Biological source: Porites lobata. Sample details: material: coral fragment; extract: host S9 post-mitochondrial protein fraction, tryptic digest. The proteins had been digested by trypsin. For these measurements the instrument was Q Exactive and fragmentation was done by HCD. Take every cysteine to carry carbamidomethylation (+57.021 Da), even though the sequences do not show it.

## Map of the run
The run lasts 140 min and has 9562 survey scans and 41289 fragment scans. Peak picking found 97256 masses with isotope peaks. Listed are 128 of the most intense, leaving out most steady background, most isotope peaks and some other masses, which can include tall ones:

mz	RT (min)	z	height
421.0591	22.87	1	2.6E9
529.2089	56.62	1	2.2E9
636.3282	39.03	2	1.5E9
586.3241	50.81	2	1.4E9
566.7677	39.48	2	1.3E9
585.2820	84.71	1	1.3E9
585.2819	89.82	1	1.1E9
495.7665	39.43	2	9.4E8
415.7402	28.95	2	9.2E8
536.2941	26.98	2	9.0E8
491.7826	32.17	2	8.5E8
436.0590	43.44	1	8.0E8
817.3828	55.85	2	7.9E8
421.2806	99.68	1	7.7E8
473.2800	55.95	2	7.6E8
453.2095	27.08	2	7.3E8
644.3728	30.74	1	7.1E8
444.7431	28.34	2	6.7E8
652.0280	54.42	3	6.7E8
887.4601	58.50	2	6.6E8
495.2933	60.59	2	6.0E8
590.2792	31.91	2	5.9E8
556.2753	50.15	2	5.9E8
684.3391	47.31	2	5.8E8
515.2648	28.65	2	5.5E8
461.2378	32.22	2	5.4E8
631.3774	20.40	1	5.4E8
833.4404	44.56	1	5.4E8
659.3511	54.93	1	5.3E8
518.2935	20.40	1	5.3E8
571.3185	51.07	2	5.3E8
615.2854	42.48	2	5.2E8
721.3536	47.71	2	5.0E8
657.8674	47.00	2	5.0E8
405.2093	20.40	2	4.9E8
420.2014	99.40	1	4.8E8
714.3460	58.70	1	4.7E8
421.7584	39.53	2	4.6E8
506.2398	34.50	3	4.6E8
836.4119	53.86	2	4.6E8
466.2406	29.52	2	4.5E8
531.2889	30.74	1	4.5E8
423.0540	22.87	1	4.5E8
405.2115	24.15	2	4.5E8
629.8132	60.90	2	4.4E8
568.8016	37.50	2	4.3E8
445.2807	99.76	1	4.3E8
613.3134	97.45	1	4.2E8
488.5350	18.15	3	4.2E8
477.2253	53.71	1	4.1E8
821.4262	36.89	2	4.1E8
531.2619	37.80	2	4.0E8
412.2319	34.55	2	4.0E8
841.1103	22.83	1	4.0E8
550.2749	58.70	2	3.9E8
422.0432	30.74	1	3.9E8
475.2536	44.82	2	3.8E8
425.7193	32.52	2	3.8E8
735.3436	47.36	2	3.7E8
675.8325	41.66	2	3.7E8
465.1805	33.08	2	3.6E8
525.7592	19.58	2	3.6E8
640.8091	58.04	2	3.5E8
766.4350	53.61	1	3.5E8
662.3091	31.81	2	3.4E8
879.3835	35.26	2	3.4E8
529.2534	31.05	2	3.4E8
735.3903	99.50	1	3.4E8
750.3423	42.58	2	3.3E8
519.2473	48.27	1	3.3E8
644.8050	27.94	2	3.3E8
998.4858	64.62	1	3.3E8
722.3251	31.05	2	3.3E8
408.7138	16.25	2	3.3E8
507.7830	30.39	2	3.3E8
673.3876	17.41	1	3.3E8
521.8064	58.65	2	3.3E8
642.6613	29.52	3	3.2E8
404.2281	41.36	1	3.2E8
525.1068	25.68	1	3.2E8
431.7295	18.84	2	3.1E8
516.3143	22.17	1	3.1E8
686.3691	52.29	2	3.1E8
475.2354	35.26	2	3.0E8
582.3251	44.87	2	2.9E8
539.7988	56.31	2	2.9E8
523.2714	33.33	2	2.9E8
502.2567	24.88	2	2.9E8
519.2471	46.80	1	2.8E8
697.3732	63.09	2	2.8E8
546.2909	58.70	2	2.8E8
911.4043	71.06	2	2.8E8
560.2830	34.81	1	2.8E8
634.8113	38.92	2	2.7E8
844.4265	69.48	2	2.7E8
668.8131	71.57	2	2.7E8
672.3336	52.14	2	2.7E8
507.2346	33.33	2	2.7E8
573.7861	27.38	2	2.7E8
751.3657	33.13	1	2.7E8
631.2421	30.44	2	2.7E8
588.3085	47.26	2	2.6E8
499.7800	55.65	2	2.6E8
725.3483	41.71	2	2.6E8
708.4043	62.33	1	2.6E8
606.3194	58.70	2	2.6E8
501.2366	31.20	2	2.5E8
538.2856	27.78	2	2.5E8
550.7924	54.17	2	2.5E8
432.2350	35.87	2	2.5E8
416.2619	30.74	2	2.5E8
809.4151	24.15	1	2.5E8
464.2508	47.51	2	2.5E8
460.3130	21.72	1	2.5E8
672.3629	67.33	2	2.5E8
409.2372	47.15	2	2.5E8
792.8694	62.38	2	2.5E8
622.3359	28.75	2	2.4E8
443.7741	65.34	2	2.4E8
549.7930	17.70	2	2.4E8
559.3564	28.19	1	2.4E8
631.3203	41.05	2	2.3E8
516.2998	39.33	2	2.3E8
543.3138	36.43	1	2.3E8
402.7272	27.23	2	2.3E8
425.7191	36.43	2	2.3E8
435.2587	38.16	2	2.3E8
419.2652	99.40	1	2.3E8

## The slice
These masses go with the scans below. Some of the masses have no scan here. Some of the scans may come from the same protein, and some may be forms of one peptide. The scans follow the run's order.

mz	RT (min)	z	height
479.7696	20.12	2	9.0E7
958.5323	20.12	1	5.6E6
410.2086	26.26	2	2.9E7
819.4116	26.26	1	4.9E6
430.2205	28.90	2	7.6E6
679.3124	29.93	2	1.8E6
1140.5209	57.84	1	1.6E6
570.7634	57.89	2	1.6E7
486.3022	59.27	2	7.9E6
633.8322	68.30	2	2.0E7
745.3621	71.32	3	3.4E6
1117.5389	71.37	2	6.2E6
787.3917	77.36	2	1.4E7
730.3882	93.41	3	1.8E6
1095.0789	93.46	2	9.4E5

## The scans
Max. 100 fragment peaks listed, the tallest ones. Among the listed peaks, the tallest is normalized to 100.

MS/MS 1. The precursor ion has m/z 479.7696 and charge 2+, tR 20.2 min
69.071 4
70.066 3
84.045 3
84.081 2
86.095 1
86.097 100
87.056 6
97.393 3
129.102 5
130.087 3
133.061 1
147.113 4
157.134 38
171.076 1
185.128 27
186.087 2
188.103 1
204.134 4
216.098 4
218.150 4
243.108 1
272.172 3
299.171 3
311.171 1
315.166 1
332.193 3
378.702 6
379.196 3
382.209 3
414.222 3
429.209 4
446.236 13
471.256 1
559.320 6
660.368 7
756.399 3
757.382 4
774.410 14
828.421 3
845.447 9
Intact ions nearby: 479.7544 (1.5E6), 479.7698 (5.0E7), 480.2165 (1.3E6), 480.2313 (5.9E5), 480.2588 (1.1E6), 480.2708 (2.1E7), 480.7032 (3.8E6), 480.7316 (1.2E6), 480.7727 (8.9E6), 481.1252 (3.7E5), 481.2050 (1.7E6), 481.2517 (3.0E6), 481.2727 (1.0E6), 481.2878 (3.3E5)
Potential peptides:
  IANTINQGK	0.99
Fragment ions:
84.05  imm(Q-NH3)
84.08  imm(K-NH3)
86.10  imm(L/I)
87.06  imm(N)
129.10  y1-H2O
130.09  y1-NH3
147.11  y1
157.13  a2
185.13  b2
186.09  internal AN
188.10  internal NT-CO
204.13  y2
216.10  internal NT
243.11  internal NQ
299.17  b3
315.17  y3-NH3
332.19  y3
378.70  y7-H2O++
379.20  y7-NH3++
382.21  b4-H2O
414.22  y8-H2O++
429.21  y4-NH3
446.24  y4
471.26  prec-NH3++
559.32  y5
660.37  y6
756.40  y7-H2O
757.38  y7-NH3
774.41  y7
828.42  y8-NH3
845.45  y8

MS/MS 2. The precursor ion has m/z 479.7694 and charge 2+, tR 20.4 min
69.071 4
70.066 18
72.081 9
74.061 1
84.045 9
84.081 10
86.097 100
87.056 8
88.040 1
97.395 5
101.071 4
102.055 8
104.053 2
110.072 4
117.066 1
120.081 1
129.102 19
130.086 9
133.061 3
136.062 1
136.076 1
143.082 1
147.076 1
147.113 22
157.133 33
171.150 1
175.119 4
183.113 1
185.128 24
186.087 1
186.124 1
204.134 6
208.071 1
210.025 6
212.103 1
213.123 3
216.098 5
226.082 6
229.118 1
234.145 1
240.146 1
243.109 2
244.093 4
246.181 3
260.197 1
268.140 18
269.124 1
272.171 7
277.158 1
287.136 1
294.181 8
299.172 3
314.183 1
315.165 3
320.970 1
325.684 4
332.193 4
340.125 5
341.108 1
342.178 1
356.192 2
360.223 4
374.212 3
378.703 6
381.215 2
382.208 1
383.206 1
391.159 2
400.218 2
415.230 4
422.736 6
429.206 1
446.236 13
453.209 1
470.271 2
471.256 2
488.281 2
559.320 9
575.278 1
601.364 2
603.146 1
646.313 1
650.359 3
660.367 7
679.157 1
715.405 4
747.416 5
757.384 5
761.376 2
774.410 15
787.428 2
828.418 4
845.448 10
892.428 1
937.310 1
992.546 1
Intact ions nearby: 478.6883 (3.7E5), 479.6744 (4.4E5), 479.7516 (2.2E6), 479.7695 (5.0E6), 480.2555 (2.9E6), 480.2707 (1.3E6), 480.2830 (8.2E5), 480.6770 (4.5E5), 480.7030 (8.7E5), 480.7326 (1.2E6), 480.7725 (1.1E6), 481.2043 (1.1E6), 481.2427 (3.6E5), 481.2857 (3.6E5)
Same precursor as scan 1 and at about the same time. Shared peaks include that scan's y1, y2, y3, y4, y5, y6, y7 and y8.
Potential peptides:
  IANTINQGK	0.99
Fragment ions:
74.06  imm(T)
84.05  imm(Q-NH3)
84.08  imm(K-NH3)
86.10  imm(L/I)
87.06  imm(N)
101.07  imm(Q)
129.10  y1-H2O
130.09  y1-NH3
147.11  y1
157.13  a2
185.13  b2
186.09  internal AN
186.12  y2-H2O
204.13  y2
216.10  internal NT
243.11  internal NQ
269.12  internal ANT-H2O
287.14  internal ANT
299.17  b3
314.18  y3-H2O
315.17  y3-NH3
332.19  y3
356.19  internal INQ
378.70  y7-H2O++
382.21  b4-H2O
400.22  b4
429.21  y4-NH3
446.24  y4
471.26  prec-NH3++
559.32  y5
660.37  y6
757.38  y7-NH3
774.41  y7
828.42  y8-NH3
845.45  y8
Apparently also in the isolation window: ENNLQNVK (2+), giving b2 244.09, y2 246.18, y3 360.22, y4 488.28, y5 601.36, y6 715.41

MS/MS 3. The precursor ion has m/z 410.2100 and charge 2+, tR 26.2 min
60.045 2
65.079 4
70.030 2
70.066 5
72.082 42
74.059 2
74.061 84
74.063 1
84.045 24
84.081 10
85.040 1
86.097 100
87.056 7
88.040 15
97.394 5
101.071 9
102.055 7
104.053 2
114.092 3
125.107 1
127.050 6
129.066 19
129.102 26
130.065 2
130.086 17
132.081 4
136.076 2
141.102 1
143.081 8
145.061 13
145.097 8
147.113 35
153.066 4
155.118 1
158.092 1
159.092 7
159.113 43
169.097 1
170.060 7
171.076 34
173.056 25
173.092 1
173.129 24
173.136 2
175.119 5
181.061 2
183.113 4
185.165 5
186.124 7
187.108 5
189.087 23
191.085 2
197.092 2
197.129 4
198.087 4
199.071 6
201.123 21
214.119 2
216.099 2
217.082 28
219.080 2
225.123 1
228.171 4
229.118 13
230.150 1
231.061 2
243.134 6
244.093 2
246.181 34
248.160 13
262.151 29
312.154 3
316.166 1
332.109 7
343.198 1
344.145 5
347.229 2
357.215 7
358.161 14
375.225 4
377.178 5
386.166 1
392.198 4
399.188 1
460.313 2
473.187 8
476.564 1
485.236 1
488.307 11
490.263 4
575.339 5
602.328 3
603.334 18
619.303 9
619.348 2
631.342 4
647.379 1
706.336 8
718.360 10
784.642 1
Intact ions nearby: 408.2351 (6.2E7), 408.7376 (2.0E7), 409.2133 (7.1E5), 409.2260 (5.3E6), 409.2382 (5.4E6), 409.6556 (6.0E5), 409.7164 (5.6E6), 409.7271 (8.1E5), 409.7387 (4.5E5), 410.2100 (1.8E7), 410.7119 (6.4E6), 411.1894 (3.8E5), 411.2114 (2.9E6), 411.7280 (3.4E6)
Potential peptides:
  TDDLEVK	0.95
Fragment ions:
72.08  imm(V)
74.06  a1
84.05  imm(E-H2O)
84.08  imm(K-NH3)
86.10  imm(L/I)
88.04  imm(D)
102.06  imm(E)
129.10  y1-H2O
130.09  y1-NH3
147.11  y1
189.09  a2
199.07  b2-H2O
201.12  internal DL-CO
217.08  b2
225.12  internal LE-H2O
228.17  y2-H2O
229.12  internal DL
231.06  internal DD
243.13  internal LE
246.18  y2
332.11  b3
344.15  internal DDL
357.22  y3-H2O
358.16  internal DLE
375.23  y3
473.19  internal DDLE
488.31  y4
603.33  y5
718.36  y6

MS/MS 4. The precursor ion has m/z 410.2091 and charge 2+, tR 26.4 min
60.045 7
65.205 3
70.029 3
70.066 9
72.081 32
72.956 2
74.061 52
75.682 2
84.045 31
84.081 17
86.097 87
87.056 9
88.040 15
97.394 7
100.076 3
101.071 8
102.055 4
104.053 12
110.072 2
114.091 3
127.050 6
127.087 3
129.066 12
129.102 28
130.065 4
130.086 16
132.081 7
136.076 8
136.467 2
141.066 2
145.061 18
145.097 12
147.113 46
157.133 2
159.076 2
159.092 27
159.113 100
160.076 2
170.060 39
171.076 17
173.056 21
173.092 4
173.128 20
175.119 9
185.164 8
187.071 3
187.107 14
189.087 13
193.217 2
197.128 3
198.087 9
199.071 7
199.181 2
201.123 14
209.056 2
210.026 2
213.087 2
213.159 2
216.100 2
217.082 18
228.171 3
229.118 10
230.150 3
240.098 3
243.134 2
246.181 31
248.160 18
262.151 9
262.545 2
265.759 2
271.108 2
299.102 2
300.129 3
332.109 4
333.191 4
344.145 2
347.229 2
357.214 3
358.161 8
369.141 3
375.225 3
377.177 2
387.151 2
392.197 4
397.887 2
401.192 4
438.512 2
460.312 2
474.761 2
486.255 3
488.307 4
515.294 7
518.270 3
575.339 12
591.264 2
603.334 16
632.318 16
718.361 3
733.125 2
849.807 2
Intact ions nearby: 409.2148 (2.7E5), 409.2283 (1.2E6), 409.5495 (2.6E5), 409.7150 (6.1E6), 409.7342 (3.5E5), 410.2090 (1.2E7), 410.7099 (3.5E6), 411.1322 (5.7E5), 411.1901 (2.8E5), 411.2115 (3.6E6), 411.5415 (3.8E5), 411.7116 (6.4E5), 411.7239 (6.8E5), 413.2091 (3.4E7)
The same precursor as scan 3 and at about the same time. Shared peaks include that scan's b2, b3, y1, y2, y3, y4, y5 and y6.
Potential peptides:
  TDDLEVK	0.95
Fragment ions:
72.08  imm(V)
74.06  a1
84.05  imm(E-H2O)
84.08  imm(K-NH3)
86.10  imm(L/I)
88.04  imm(D)
102.06  imm(E)
129.10  y1-H2O
130.09  y1-NH3
147.11  y1
189.09  a2
199.07  b2-H2O
217.08  b2
228.17  y2-H2O
246.18  y2
332.11  b3
344.15  internal DDL
357.21  y3-H2O
358.16  internal DLE
375.23  y3
488.31  y4
603.33  y5
718.36  y6

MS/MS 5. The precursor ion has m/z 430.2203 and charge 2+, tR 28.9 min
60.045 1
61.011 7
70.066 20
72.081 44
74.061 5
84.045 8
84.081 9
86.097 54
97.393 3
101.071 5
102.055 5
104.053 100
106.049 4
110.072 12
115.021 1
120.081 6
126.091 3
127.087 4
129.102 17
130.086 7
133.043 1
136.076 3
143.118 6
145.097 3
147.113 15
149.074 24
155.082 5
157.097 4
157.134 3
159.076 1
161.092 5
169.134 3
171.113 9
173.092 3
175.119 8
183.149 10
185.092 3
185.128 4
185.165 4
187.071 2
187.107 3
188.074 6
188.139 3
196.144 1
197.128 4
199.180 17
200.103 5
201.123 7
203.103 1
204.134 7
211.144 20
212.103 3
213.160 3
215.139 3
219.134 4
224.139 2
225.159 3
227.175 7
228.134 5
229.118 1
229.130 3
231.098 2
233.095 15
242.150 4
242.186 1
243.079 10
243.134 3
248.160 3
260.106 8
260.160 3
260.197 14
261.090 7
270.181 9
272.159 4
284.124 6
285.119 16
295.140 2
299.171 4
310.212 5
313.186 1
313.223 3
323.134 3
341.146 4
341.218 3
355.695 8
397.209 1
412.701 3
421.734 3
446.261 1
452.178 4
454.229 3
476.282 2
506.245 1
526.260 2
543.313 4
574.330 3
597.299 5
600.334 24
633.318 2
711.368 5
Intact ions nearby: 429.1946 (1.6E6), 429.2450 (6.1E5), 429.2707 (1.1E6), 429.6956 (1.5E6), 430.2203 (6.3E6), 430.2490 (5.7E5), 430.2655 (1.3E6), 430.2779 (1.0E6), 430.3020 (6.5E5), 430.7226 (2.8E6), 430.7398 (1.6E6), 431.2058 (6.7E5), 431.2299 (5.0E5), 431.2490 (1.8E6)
Potential peptides:
  MQGPGELK	0.80
Fragment ions:
70.07  imm(P)
84.05  imm(E-H2O)
84.08  imm(K-NH3)
86.10  imm(L/I)
101.07  imm(Q)
102.06  imm(E)
104.05  imm(M)
129.10  y1-H2O
130.09  y1-NH3
147.11  y1
212.10  internal GPG
242.19  y2-H2O
243.08  b2-NH3
260.11  b2
260.20  y2
272.16  y5++
284.12  internal PGE
341.15  internal GPGE
355.70  y7-H2O++
397.21  internal PGEL
446.26  y4
543.31  y5
600.33  y6
711.37  y7-NH3

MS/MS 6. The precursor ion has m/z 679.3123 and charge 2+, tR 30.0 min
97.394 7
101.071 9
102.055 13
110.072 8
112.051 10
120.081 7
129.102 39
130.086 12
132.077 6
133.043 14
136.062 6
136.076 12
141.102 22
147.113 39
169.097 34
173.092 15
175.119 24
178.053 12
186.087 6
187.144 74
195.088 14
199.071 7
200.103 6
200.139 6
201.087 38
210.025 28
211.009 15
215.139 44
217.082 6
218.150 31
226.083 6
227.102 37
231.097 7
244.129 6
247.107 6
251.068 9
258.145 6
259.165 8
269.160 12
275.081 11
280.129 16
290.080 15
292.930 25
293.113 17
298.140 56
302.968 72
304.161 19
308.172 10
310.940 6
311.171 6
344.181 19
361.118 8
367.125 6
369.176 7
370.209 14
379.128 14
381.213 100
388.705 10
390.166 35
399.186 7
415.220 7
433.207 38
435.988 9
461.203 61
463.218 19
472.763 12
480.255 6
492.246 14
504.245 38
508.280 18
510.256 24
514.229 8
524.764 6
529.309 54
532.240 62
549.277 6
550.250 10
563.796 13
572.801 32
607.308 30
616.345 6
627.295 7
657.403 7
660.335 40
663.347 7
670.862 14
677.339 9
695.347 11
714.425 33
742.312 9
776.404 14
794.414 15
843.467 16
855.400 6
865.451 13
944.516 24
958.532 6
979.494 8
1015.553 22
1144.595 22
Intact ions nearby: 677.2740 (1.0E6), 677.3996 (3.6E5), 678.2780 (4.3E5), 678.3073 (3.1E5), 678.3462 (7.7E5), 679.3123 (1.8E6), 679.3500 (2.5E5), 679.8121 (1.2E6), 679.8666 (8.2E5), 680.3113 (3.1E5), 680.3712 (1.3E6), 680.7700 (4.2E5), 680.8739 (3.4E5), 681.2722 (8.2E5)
Potential peptides:
  GHLTAGGTVANCEA	0.90
Fragment ions:
102.06  imm(E)
110.07  imm(H)
133.04  imm(C(cam))
195.09  b2
201.09  y2-H2O
308.17  b3
361.12  y3-H2O
379.13  y3
388.71  b9-H2O++
480.26  b5
677.34  b8-H2O
695.35  b8
776.40  b9-H2O
794.41  b9
865.45  b10
979.49  b11

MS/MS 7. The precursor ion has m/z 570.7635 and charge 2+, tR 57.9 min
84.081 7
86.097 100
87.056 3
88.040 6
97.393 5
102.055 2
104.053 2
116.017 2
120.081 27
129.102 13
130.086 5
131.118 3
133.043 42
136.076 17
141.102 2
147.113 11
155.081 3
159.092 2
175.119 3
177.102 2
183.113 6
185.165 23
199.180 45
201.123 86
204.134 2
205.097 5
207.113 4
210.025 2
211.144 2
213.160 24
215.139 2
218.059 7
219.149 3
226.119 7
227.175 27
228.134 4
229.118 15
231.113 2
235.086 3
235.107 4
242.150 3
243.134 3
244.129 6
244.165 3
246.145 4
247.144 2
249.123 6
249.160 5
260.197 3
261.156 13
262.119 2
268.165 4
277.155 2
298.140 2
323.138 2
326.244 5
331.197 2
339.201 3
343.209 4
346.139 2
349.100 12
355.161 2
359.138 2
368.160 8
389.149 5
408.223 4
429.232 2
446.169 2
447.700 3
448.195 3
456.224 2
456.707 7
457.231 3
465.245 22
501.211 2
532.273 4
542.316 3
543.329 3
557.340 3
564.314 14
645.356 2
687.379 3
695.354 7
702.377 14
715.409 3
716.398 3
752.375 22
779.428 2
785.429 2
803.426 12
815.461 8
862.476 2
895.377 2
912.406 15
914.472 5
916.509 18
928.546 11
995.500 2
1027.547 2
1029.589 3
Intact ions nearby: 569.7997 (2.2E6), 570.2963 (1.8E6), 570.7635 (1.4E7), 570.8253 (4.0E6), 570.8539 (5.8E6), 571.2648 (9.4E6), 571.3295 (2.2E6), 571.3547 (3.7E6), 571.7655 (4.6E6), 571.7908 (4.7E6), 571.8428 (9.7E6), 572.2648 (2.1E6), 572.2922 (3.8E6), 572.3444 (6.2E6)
Potential peptides:
  DLCGMVGFNK	0.99
Fragment ions:
84.08  imm(K-NH3)
86.10  imm(L/I)
87.06  imm(N)
88.04  a1
104.05  imm(M)
120.08  imm(F)
129.10  y1-H2O
130.09  y1-NH3
133.04  imm(C(cam))
147.11  y1
177.10  internal GF-CO
201.12  a2
205.10  internal GF
218.06  internal CG
229.12  b2
244.13  y2-NH3
261.16  y2
262.12  internal FN
349.10  internal CGM
389.15  b3
408.22  y3
446.17  b4
448.20  y8-NH3++
456.71  y8++
465.25  y4
564.31  y5
695.35  y6
752.38  y7
895.38  y8-NH3
912.41  y8
Apparently also in the isolation window: IVILGISNSPK (2+), giving b2 213.16, y2 244.17, b3 326.24, y3 331.20, y5 532.27, y6 645.36, y7 702.38, y8 815.46, y9 928.55

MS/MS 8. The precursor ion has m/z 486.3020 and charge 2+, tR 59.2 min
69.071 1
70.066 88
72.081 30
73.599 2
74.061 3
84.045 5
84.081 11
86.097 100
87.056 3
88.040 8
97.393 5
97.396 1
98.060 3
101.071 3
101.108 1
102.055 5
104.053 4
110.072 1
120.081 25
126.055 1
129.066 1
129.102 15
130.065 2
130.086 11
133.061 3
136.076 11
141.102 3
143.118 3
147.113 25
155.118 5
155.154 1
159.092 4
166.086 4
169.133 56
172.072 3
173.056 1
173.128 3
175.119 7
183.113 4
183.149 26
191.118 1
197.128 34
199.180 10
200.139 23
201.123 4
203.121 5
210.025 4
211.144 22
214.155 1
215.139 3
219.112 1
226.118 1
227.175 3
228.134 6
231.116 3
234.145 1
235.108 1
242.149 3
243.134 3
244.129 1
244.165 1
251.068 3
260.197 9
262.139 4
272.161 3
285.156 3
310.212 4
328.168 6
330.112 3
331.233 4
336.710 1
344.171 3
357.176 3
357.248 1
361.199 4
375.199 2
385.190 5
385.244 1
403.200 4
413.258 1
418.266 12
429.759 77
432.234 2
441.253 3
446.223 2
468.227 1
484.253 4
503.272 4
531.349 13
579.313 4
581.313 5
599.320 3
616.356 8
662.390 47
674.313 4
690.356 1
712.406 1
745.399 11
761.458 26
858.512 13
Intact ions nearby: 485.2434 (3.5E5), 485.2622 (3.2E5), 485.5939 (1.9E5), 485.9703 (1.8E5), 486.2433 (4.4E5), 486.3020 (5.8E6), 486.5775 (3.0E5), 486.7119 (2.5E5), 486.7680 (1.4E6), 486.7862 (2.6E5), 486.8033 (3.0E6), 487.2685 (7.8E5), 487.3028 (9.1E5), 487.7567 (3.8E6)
Potential peptides:
  LPVMISAIK	0.99
Fragment ions:
70.07  imm(P)
72.08  imm(V)
84.08  imm(K-NH3)
86.10  imm(L/I)
101.11  imm(K)
104.05  imm(M)
129.10  y1-H2O
130.09  y1-NH3
147.11  y1
169.13  internal PV-CO
183.15  a2
197.13  internal PV
201.12  y4-NH3++
203.12  internal VM-CO
211.14  b2
231.12  internal VM
260.20  y2
272.16  internal ISA
310.21  b3
328.17  internal PVM
331.23  y3
385.24  internal ISAI
403.20  internal MISA
413.26  a4
418.27  y4
429.76  y8++
441.25  b4
531.35  y5
599.32  internal PVMISA
662.39  y6
712.41  b7
761.46  y7
858.51  y8

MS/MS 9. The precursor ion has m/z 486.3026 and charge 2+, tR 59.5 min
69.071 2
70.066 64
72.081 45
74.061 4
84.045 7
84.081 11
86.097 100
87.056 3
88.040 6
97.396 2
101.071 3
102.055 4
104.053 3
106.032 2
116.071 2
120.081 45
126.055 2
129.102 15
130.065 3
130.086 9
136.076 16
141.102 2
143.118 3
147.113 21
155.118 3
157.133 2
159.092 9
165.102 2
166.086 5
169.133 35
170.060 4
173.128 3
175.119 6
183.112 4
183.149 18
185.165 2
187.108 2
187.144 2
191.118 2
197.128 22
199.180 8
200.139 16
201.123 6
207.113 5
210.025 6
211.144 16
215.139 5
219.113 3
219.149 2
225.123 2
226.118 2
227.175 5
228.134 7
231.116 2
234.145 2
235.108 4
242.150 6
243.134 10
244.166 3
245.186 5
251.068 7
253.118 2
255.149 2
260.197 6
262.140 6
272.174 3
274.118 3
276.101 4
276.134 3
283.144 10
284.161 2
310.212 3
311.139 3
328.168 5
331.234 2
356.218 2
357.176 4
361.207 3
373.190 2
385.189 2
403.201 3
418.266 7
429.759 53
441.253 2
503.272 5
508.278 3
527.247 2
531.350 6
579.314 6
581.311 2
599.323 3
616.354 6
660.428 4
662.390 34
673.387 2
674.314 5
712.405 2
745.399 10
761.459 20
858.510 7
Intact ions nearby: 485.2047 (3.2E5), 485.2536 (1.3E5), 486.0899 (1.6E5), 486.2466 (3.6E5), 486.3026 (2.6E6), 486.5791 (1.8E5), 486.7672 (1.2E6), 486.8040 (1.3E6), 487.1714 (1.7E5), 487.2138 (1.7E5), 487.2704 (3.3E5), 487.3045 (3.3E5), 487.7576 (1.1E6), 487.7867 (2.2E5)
The same precursor as scan 8 and at about the same time. Shared peaks include scan 8's y2, y3, y4, y5, y6, y7, y8 and y8++.
Potential peptides:
  LPVMISAIK	0.99
Fragment ions:
70.07  imm(P)
72.08  imm(V)
84.08  imm(K-NH3)
86.10  imm(L/I)
104.05  imm(M)
129.10  y1-H2O
130.09  y1-NH3
147.11  y1
169.13  internal PV-CO
183.15  a2
197.13  internal PV
201.12  y4-NH3++
211.14  b2
231.12  internal VM
260.20  y2
310.21  b3
328.17  internal PVM
331.23  y3
403.20  internal MISA
418.27  y4
429.76  y8++
441.25  b4
531.35  y5
599.32  internal PVMISA
662.39  y6
712.41  b7
761.46  y7
858.51  y8

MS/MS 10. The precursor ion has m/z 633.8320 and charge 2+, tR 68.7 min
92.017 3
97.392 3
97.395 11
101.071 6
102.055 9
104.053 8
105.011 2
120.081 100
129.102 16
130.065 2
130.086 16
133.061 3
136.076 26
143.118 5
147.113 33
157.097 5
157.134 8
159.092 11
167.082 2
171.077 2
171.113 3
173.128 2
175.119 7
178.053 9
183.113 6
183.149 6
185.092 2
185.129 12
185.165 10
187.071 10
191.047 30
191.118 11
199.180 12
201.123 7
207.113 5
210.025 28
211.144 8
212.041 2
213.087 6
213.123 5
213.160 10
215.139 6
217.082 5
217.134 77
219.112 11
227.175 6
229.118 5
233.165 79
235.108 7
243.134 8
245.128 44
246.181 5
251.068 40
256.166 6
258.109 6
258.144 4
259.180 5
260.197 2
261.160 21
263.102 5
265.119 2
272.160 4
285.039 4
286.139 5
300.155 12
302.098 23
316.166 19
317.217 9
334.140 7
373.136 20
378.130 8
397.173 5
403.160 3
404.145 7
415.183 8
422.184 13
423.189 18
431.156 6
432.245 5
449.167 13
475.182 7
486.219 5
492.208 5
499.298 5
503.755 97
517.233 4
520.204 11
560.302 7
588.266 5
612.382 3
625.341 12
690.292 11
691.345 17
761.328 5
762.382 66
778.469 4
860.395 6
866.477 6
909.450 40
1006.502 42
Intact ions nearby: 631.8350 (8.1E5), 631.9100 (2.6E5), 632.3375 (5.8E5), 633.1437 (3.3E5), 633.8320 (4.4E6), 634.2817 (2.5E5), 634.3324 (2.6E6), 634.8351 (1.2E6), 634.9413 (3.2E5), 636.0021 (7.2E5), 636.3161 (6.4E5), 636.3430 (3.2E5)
Potential peptides:
  FLPFAMQDAVK	0.99
Fragment ions:
101.07  imm(Q)
104.05  imm(M)
120.08  imm(F)
129.10  y1-H2O
130.09  y1-NH3
143.12  internal AV-CO
147.11  y1
171.11  internal AV
183.15  internal LP-CO
187.07  internal DA
191.12  internal FA-CO
211.14  internal LP
217.13  internal PF-CO
219.11  internal FA
233.17  a2
245.13  internal PF
246.18  y2
261.16  b2
286.14  internal DAV
316.17  internal PFA
317.22  y3
432.25  y4
503.76  y9++
560.30  y5
690.29  internal PFAMQD
691.35  y6
762.38  y7
909.45  y8
1006.50  y9

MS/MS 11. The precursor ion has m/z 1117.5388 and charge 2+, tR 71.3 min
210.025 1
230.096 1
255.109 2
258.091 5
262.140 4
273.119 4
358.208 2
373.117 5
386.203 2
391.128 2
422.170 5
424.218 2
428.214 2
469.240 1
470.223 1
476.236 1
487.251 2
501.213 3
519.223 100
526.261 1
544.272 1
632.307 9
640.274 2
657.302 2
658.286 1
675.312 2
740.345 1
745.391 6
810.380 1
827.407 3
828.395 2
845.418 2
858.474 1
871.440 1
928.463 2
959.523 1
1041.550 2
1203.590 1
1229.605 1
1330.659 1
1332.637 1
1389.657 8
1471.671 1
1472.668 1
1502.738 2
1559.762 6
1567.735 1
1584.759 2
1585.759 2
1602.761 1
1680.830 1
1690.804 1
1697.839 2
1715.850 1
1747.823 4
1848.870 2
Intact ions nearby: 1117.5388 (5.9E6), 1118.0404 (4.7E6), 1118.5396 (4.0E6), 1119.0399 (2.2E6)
Potential peptides:
  GTNLTGMGLGEDETILIPCDK	0.99
Fragment ions:
230.10  internal PC-CO
255.11  b3-H2O
258.09  internal PC
262.14  y2
273.12  b3
358.21  a4
373.12  internal PCD
386.20  b4
422.17  y3
469.24  b5-H2O
470.22  b5-NH3
487.25  b5
501.21  y4-H2O
519.22  y4
526.26  b6-H2O
544.27  b6
632.31  y5
657.30  b7-H2O
658.29  b7-NH3
675.31  b7
745.39  y6
827.41  b9-H2O
828.40  b9-NH3
845.42  b9
858.47  y7
959.52  y8
1203.59  y10
1332.64  y11
1389.66  y12
1471.67  b15-H2O
1472.67  b15-NH3
1502.74  y13
1559.76  y14
1584.76  b16-H2O
1585.76  b16-H2O isotope
1602.76  b16
1690.80  y15
1697.84  b17-H2O
1715.85  b17
1747.82  y16
1848.87  y17

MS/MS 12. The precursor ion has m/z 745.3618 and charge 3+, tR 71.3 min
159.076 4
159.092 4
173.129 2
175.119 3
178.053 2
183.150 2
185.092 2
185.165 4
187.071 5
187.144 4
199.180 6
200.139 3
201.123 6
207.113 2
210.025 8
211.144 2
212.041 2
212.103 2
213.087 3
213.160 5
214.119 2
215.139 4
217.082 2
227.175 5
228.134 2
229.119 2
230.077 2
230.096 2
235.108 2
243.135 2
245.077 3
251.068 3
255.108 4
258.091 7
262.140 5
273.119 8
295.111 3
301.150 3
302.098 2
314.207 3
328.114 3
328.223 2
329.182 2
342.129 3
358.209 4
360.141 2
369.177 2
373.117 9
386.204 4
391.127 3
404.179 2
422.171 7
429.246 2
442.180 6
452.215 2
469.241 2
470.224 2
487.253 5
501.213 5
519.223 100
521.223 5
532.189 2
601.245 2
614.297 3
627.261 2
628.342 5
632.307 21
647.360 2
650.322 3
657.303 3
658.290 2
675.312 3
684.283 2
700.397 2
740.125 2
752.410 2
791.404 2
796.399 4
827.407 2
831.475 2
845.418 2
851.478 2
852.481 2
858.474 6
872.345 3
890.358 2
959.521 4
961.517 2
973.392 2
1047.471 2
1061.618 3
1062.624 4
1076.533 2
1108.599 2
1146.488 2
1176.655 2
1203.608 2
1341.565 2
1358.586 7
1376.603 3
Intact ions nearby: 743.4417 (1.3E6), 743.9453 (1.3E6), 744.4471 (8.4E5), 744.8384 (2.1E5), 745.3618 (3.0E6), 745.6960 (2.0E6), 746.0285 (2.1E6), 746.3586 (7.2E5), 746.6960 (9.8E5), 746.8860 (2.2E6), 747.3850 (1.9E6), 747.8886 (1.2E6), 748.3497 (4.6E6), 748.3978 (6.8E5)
Same neutral mass as scan 11, in a different charge state and at about the same time. Recurring here: that scan's b7, b9, y2, y3, y4, y5, y7 and y8.
Potential peptides:
  GTNLTGMGLGEDETILIPCDK	0.99
Fragment ions:
159.08  b2
183.15  internal IP-CO
187.07  internal GE
187.14  internal LT-CO
199.18  internal IL-CO
200.14  internal NL-CO
211.14  internal IP
215.14  internal LT
217.08  internal ED-CO
227.18  internal IL
228.13  internal NL
230.10  internal PC-CO
245.08  internal ED
255.11  b3-H2O
258.09  internal PC
262.14  y2
273.12  b3
302.10  internal GED
328.22  internal TIL
329.18  internal TNL
358.21  a4
369.18  b4-NH3
373.12  internal PCD
386.20  b4
422.17  y3
469.24  b5-H2O
470.22  b5-NH3
487.25  b5
501.21  y4-H2O
519.22  y4
614.30  y5-H2O
632.31  y5
657.30  b7-H2O
658.29  b7-NH3
675.31  b7
827.41  b9-H2O
845.42  b9
858.47  y7
959.52  y8
1358.59  b14-H2O
1376.60  b14

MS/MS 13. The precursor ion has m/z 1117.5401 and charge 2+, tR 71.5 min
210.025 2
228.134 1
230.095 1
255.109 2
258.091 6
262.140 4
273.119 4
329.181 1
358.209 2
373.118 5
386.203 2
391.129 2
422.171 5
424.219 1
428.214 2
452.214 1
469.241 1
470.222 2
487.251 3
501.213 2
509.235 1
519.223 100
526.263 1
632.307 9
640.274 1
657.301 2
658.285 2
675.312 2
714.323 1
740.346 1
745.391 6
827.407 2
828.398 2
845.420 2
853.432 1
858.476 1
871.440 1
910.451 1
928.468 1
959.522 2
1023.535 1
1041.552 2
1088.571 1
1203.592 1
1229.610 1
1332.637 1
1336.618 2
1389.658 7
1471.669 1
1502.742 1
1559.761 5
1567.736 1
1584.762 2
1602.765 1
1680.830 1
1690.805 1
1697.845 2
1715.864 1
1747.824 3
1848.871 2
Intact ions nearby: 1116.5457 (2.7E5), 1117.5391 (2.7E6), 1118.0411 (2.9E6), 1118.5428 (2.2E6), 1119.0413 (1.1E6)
Same neutral mass as scan 12, at another charge and at about the same time. Shared peaks include scan 12's b7, b9, y2, y3, y4, y5, y7 and y8.
Potential peptides:
  GTNLTGMGLGEDETILIPCDK	0.99
Fragment ions:
228.13  internal NL
230.10  internal PC-CO
255.11  b3-H2O
258.09  internal PC
262.14  y2
273.12  b3
329.18  internal TNL
358.21  a4
373.12  internal PCD
386.20  b4
422.17  y3
469.24  b5-H2O
470.22  b5-NH3
487.25  b5
501.21  y4-H2O
519.22  y4
526.26  b6-H2O
632.31  y5
657.30  b7-H2O
658.29  b7-NH3
675.31  b7
714.32  b8-H2O
745.39  y6
827.41  b9-H2O
828.40  b9-NH3
845.42  b9
858.48  y7
959.52  y8
1088.57  y9
1203.59  y10
1332.64  y11
1389.66  y12
1471.67  b15-H2O
1502.74  y13
1559.76  y14
1584.76  b16-H2O
1602.77  b16
1690.81  y15
1697.85  b17-H2O
1715.86  b17
1747.82  y16
1848.87  y17

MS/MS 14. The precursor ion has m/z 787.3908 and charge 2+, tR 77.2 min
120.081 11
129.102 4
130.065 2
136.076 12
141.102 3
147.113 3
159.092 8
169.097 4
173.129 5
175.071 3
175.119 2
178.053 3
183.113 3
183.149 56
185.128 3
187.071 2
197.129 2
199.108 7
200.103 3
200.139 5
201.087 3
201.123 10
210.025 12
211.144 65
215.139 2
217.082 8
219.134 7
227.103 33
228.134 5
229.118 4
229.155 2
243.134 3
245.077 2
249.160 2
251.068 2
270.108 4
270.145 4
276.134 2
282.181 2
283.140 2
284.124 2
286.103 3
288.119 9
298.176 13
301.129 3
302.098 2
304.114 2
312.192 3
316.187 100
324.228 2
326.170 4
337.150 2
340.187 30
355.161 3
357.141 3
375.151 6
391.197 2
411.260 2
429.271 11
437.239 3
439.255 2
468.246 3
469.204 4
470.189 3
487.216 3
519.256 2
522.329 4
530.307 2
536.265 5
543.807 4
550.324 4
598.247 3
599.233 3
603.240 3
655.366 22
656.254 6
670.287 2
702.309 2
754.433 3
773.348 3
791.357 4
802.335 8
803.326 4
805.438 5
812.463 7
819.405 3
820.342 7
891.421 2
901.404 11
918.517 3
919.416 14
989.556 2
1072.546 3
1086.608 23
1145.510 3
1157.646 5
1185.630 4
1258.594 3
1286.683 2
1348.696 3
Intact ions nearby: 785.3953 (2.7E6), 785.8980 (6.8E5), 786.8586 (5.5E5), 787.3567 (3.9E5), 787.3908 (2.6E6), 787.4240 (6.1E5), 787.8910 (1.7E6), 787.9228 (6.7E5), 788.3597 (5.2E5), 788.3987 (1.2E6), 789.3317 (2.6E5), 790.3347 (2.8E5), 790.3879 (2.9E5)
Potential peptides:
  QATADEGFVPELPLS	0.99
Fragment ions:
120.08  imm(F)
200.10  b2
201.12  y2-H2O
219.13  y2
270.11  internal TAD-H2O
283.14  b3-H2O
284.12  b3-NH3
288.12  internal TAD
298.18  y3-H2O
302.10  internal DEG
316.19  y3
324.23  internal LPL
326.17  internal VPE
340.19  internal PEL
355.16  b4-NH3
411.26  y4-H2O
429.27  y4
437.24  internal PELP
439.26  internal VPEL
469.20  b5-H2O
470.19  b5-NH3
487.22  b5
550.32  internal PELPL
598.25  b6-H2O
599.23  b6-NH3
655.37  y6
656.25  b7-NH3
754.43  y7
802.34  b8-H2O
803.33  b8-NH3
820.34  b8
891.42  a9
901.40  b9-H2O
919.42  b9
1145.51  b11
1258.59  b12

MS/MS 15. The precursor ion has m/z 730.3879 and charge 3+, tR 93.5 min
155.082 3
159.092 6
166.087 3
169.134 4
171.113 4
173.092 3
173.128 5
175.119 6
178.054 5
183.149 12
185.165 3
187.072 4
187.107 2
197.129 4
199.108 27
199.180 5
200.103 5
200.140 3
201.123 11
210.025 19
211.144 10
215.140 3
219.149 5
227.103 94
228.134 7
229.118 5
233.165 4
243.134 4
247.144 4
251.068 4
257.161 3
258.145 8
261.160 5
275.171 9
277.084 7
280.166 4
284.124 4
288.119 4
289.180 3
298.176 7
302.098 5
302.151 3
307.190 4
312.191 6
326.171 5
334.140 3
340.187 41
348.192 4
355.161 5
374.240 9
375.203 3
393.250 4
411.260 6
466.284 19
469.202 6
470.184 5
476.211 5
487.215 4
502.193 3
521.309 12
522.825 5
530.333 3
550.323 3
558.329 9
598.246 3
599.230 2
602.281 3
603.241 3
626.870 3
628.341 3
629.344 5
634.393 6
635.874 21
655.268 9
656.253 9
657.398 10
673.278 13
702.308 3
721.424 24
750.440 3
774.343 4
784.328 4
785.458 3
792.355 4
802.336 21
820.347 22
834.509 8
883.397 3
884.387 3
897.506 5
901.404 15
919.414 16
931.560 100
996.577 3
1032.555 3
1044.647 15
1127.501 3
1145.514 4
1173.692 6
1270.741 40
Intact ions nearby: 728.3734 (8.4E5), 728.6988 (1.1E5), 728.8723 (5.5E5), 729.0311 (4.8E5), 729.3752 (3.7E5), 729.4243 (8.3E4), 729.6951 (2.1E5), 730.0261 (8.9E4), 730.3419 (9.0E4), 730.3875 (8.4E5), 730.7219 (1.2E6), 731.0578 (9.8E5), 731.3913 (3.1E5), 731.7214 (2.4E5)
Relative to scan 14, this peptide measures about 615.37 Da heavier. Shared peaks include that scan's b2, b5, b8, b9 and b11. Shifted by that mass: scan 14's y2 to 834.51 (y7 here), y3 to 931.56 (y8 here), y4 to 1044.65 (y9 here), y6 to 1270.74 (y11 here).
Potential peptides:
  QATADEGFVPELPLSLFVQK	0.99
Fragment ions:
155.08  internal AT-H2O
169.13  internal VP-CO
173.09  internal AT
173.13  internal LS-CO
183.15  internal LP-CO
187.07  internal AD
197.13  internal VP
199.11  internal PE-CO
200.10  b2
200.14  internal VQ-CO
201.12  internal LS
211.14  internal LP
215.14  internal EL-CO
219.15  internal FV-CO
227.10  internal PE
228.13  internal VQ
243.13  internal EL
247.14  internal FV
257.16  y2-H2O
258.15  y2-NH3
261.16  y4++
275.17  y2
280.17  internal PLS-H2O
284.12  b3-NH3
288.12  internal TAD
298.18  internal PLS
302.10  internal DEG
326.17  internal VPE
334.14  internal EGF
340.19  internal PEL
348.19  internal SLF
355.16  b4-NH3
374.24  y3
375.20  internal FVQ
411.26  internal LPLS
466.28  y8++
469.20  b5-H2O
470.18  b5-NH3
487.22  b5
521.31  y4
522.83  y9++
550.32  internal PELPL
558.33  internal PLSLF
598.25  b6-H2O
599.23  b6-NH3
626.87  y11-H2O++
634.39  y5
635.87  y11++
655.27  b7-H2O
656.25  b7-NH3
657.40  internal PLSLFV
673.28  b7
721.42  y6
792.36  a8
802.34  b8-H2O
820.35  b8
834.51  y7
901.40  b9-H2O
919.41  b9
931.56  y8
1044.65  y9
1127.50  b11-H2O
1145.51  b11
1173.69  y10
1270.74  y11

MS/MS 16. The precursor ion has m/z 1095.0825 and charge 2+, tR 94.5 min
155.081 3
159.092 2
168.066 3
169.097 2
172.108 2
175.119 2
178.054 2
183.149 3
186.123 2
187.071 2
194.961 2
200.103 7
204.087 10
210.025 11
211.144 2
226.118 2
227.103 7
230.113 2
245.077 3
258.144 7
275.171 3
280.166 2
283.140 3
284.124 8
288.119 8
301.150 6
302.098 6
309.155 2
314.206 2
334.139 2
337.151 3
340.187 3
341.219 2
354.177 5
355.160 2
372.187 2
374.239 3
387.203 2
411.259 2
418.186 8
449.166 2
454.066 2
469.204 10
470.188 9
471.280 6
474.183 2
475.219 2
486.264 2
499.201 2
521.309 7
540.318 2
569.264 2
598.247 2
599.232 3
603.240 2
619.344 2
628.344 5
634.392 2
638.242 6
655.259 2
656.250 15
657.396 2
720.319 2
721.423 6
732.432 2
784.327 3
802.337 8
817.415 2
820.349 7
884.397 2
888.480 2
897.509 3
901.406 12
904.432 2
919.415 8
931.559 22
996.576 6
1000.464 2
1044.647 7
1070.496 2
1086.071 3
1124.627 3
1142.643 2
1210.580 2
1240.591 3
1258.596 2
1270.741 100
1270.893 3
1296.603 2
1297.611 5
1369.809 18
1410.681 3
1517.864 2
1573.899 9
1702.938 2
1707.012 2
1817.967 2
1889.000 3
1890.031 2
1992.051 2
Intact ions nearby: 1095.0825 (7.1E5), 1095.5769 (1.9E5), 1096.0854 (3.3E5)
The same neutral mass as scan 15, at another charge. The peaks in common include scan 15's y2, y3, y4, y5, y6, y8, y9 and y11.
Potential peptides:
  QATADEGFVPELPLSLFVQK	0.99
Fragment ions:
172.11  a2
183.15  internal LP-CO
187.07  internal AD
200.10  b2
211.14  internal LP
227.10  internal PE
245.08  internal DE
258.14  y2-NH3
275.17  y2
283.14  b3-H2O
284.12  b3-NH3
288.12  internal TAD
301.15  b3
302.10  internal DEG
314.21  internal LSL
334.14  internal EGF
340.19  internal PEL
354.18  b4-H2O
355.16  b4-NH3
372.19  b4
374.24  y3
411.26  internal LPLS
449.17  internal DEGF
469.20  b5-H2O
470.19  b5-NH3
521.31  y4
598.25  b6-H2O
599.23  b6-NH3
634.39  y5
656.25  b7-NH3
657.40  internal PLSLFV
721.42  y6
802.34  b8-H2O
820.35  b8
901.41  b9-H2O
919.42  b9
931.56  y8
1044.65  y9
1086.07  prec-H2O++
1240.59  b12-H2O
1258.60  b12
1270.74  y11
1369.81  y12
1573.90  y14
1702.94  y15
1817.97  y16
1889.00  y17

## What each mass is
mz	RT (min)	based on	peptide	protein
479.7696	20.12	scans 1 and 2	IANTINQGK	Uncharacterized protein (A0ABN8PDR6)
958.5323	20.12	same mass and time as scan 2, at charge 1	IANTINQGK	Uncharacterized protein (A0ABN8PDR6)
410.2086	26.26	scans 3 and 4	TDDLEVK	Uncharacterized protein (A0ABN8PDR6)
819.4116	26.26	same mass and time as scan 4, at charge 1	TDDLEVK	Uncharacterized protein (A0ABN8PDR6)
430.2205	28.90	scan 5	MQGPGELK (uncertain)	Glucosylceramidase (A0ABN8N6A8), if the peptide is right
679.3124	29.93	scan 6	GHLTAGGTVANCEA	Uncharacterized protein (A0ABN8PDR6)
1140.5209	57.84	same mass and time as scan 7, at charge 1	DLCGMVGFNK	Uncharacterized protein (A0ABN8PDR6)
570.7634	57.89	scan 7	DLCGMVGFNK	Uncharacterized protein (A0ABN8PDR6)
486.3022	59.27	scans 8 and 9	LPVMISAIK	Glucosylceramidase (A0ABN8N6A8)
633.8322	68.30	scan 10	FLPFAMQDAVK	Uncharacterized protein (A0ABN8PDR6)
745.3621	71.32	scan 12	GTNLTGMGLGEDETILIPCDK	Uncharacterized protein (A0ABN8PDR6)
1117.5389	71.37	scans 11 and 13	GTNLTGMGLGEDETILIPCDK	Uncharacterized protein (A0ABN8PDR6)
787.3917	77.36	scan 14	QATADEGFVPELPLS	Uncharacterized protein (A0ABN8PDR6)
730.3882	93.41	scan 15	QATADEGFVPELPLSLFVQK	Uncharacterized protein (A0ABN8PDR6)
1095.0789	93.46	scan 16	QATADEGFVPELPLSLFVQK	Uncharacterized protein (A0ABN8PDR6)

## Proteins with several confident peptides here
- Scans 1, 2, 3, 4, 6, 7, 10, 11, 12, 13, 14, 15 and 16: 8 peptides of Uncharacterized protein (PLOB_00041984, A0ABN8PDR6). These scans cover residues 57-66, 71-84, 93-103, 149-157, 213-233, 239-245 and 319-338 of its 868 residues.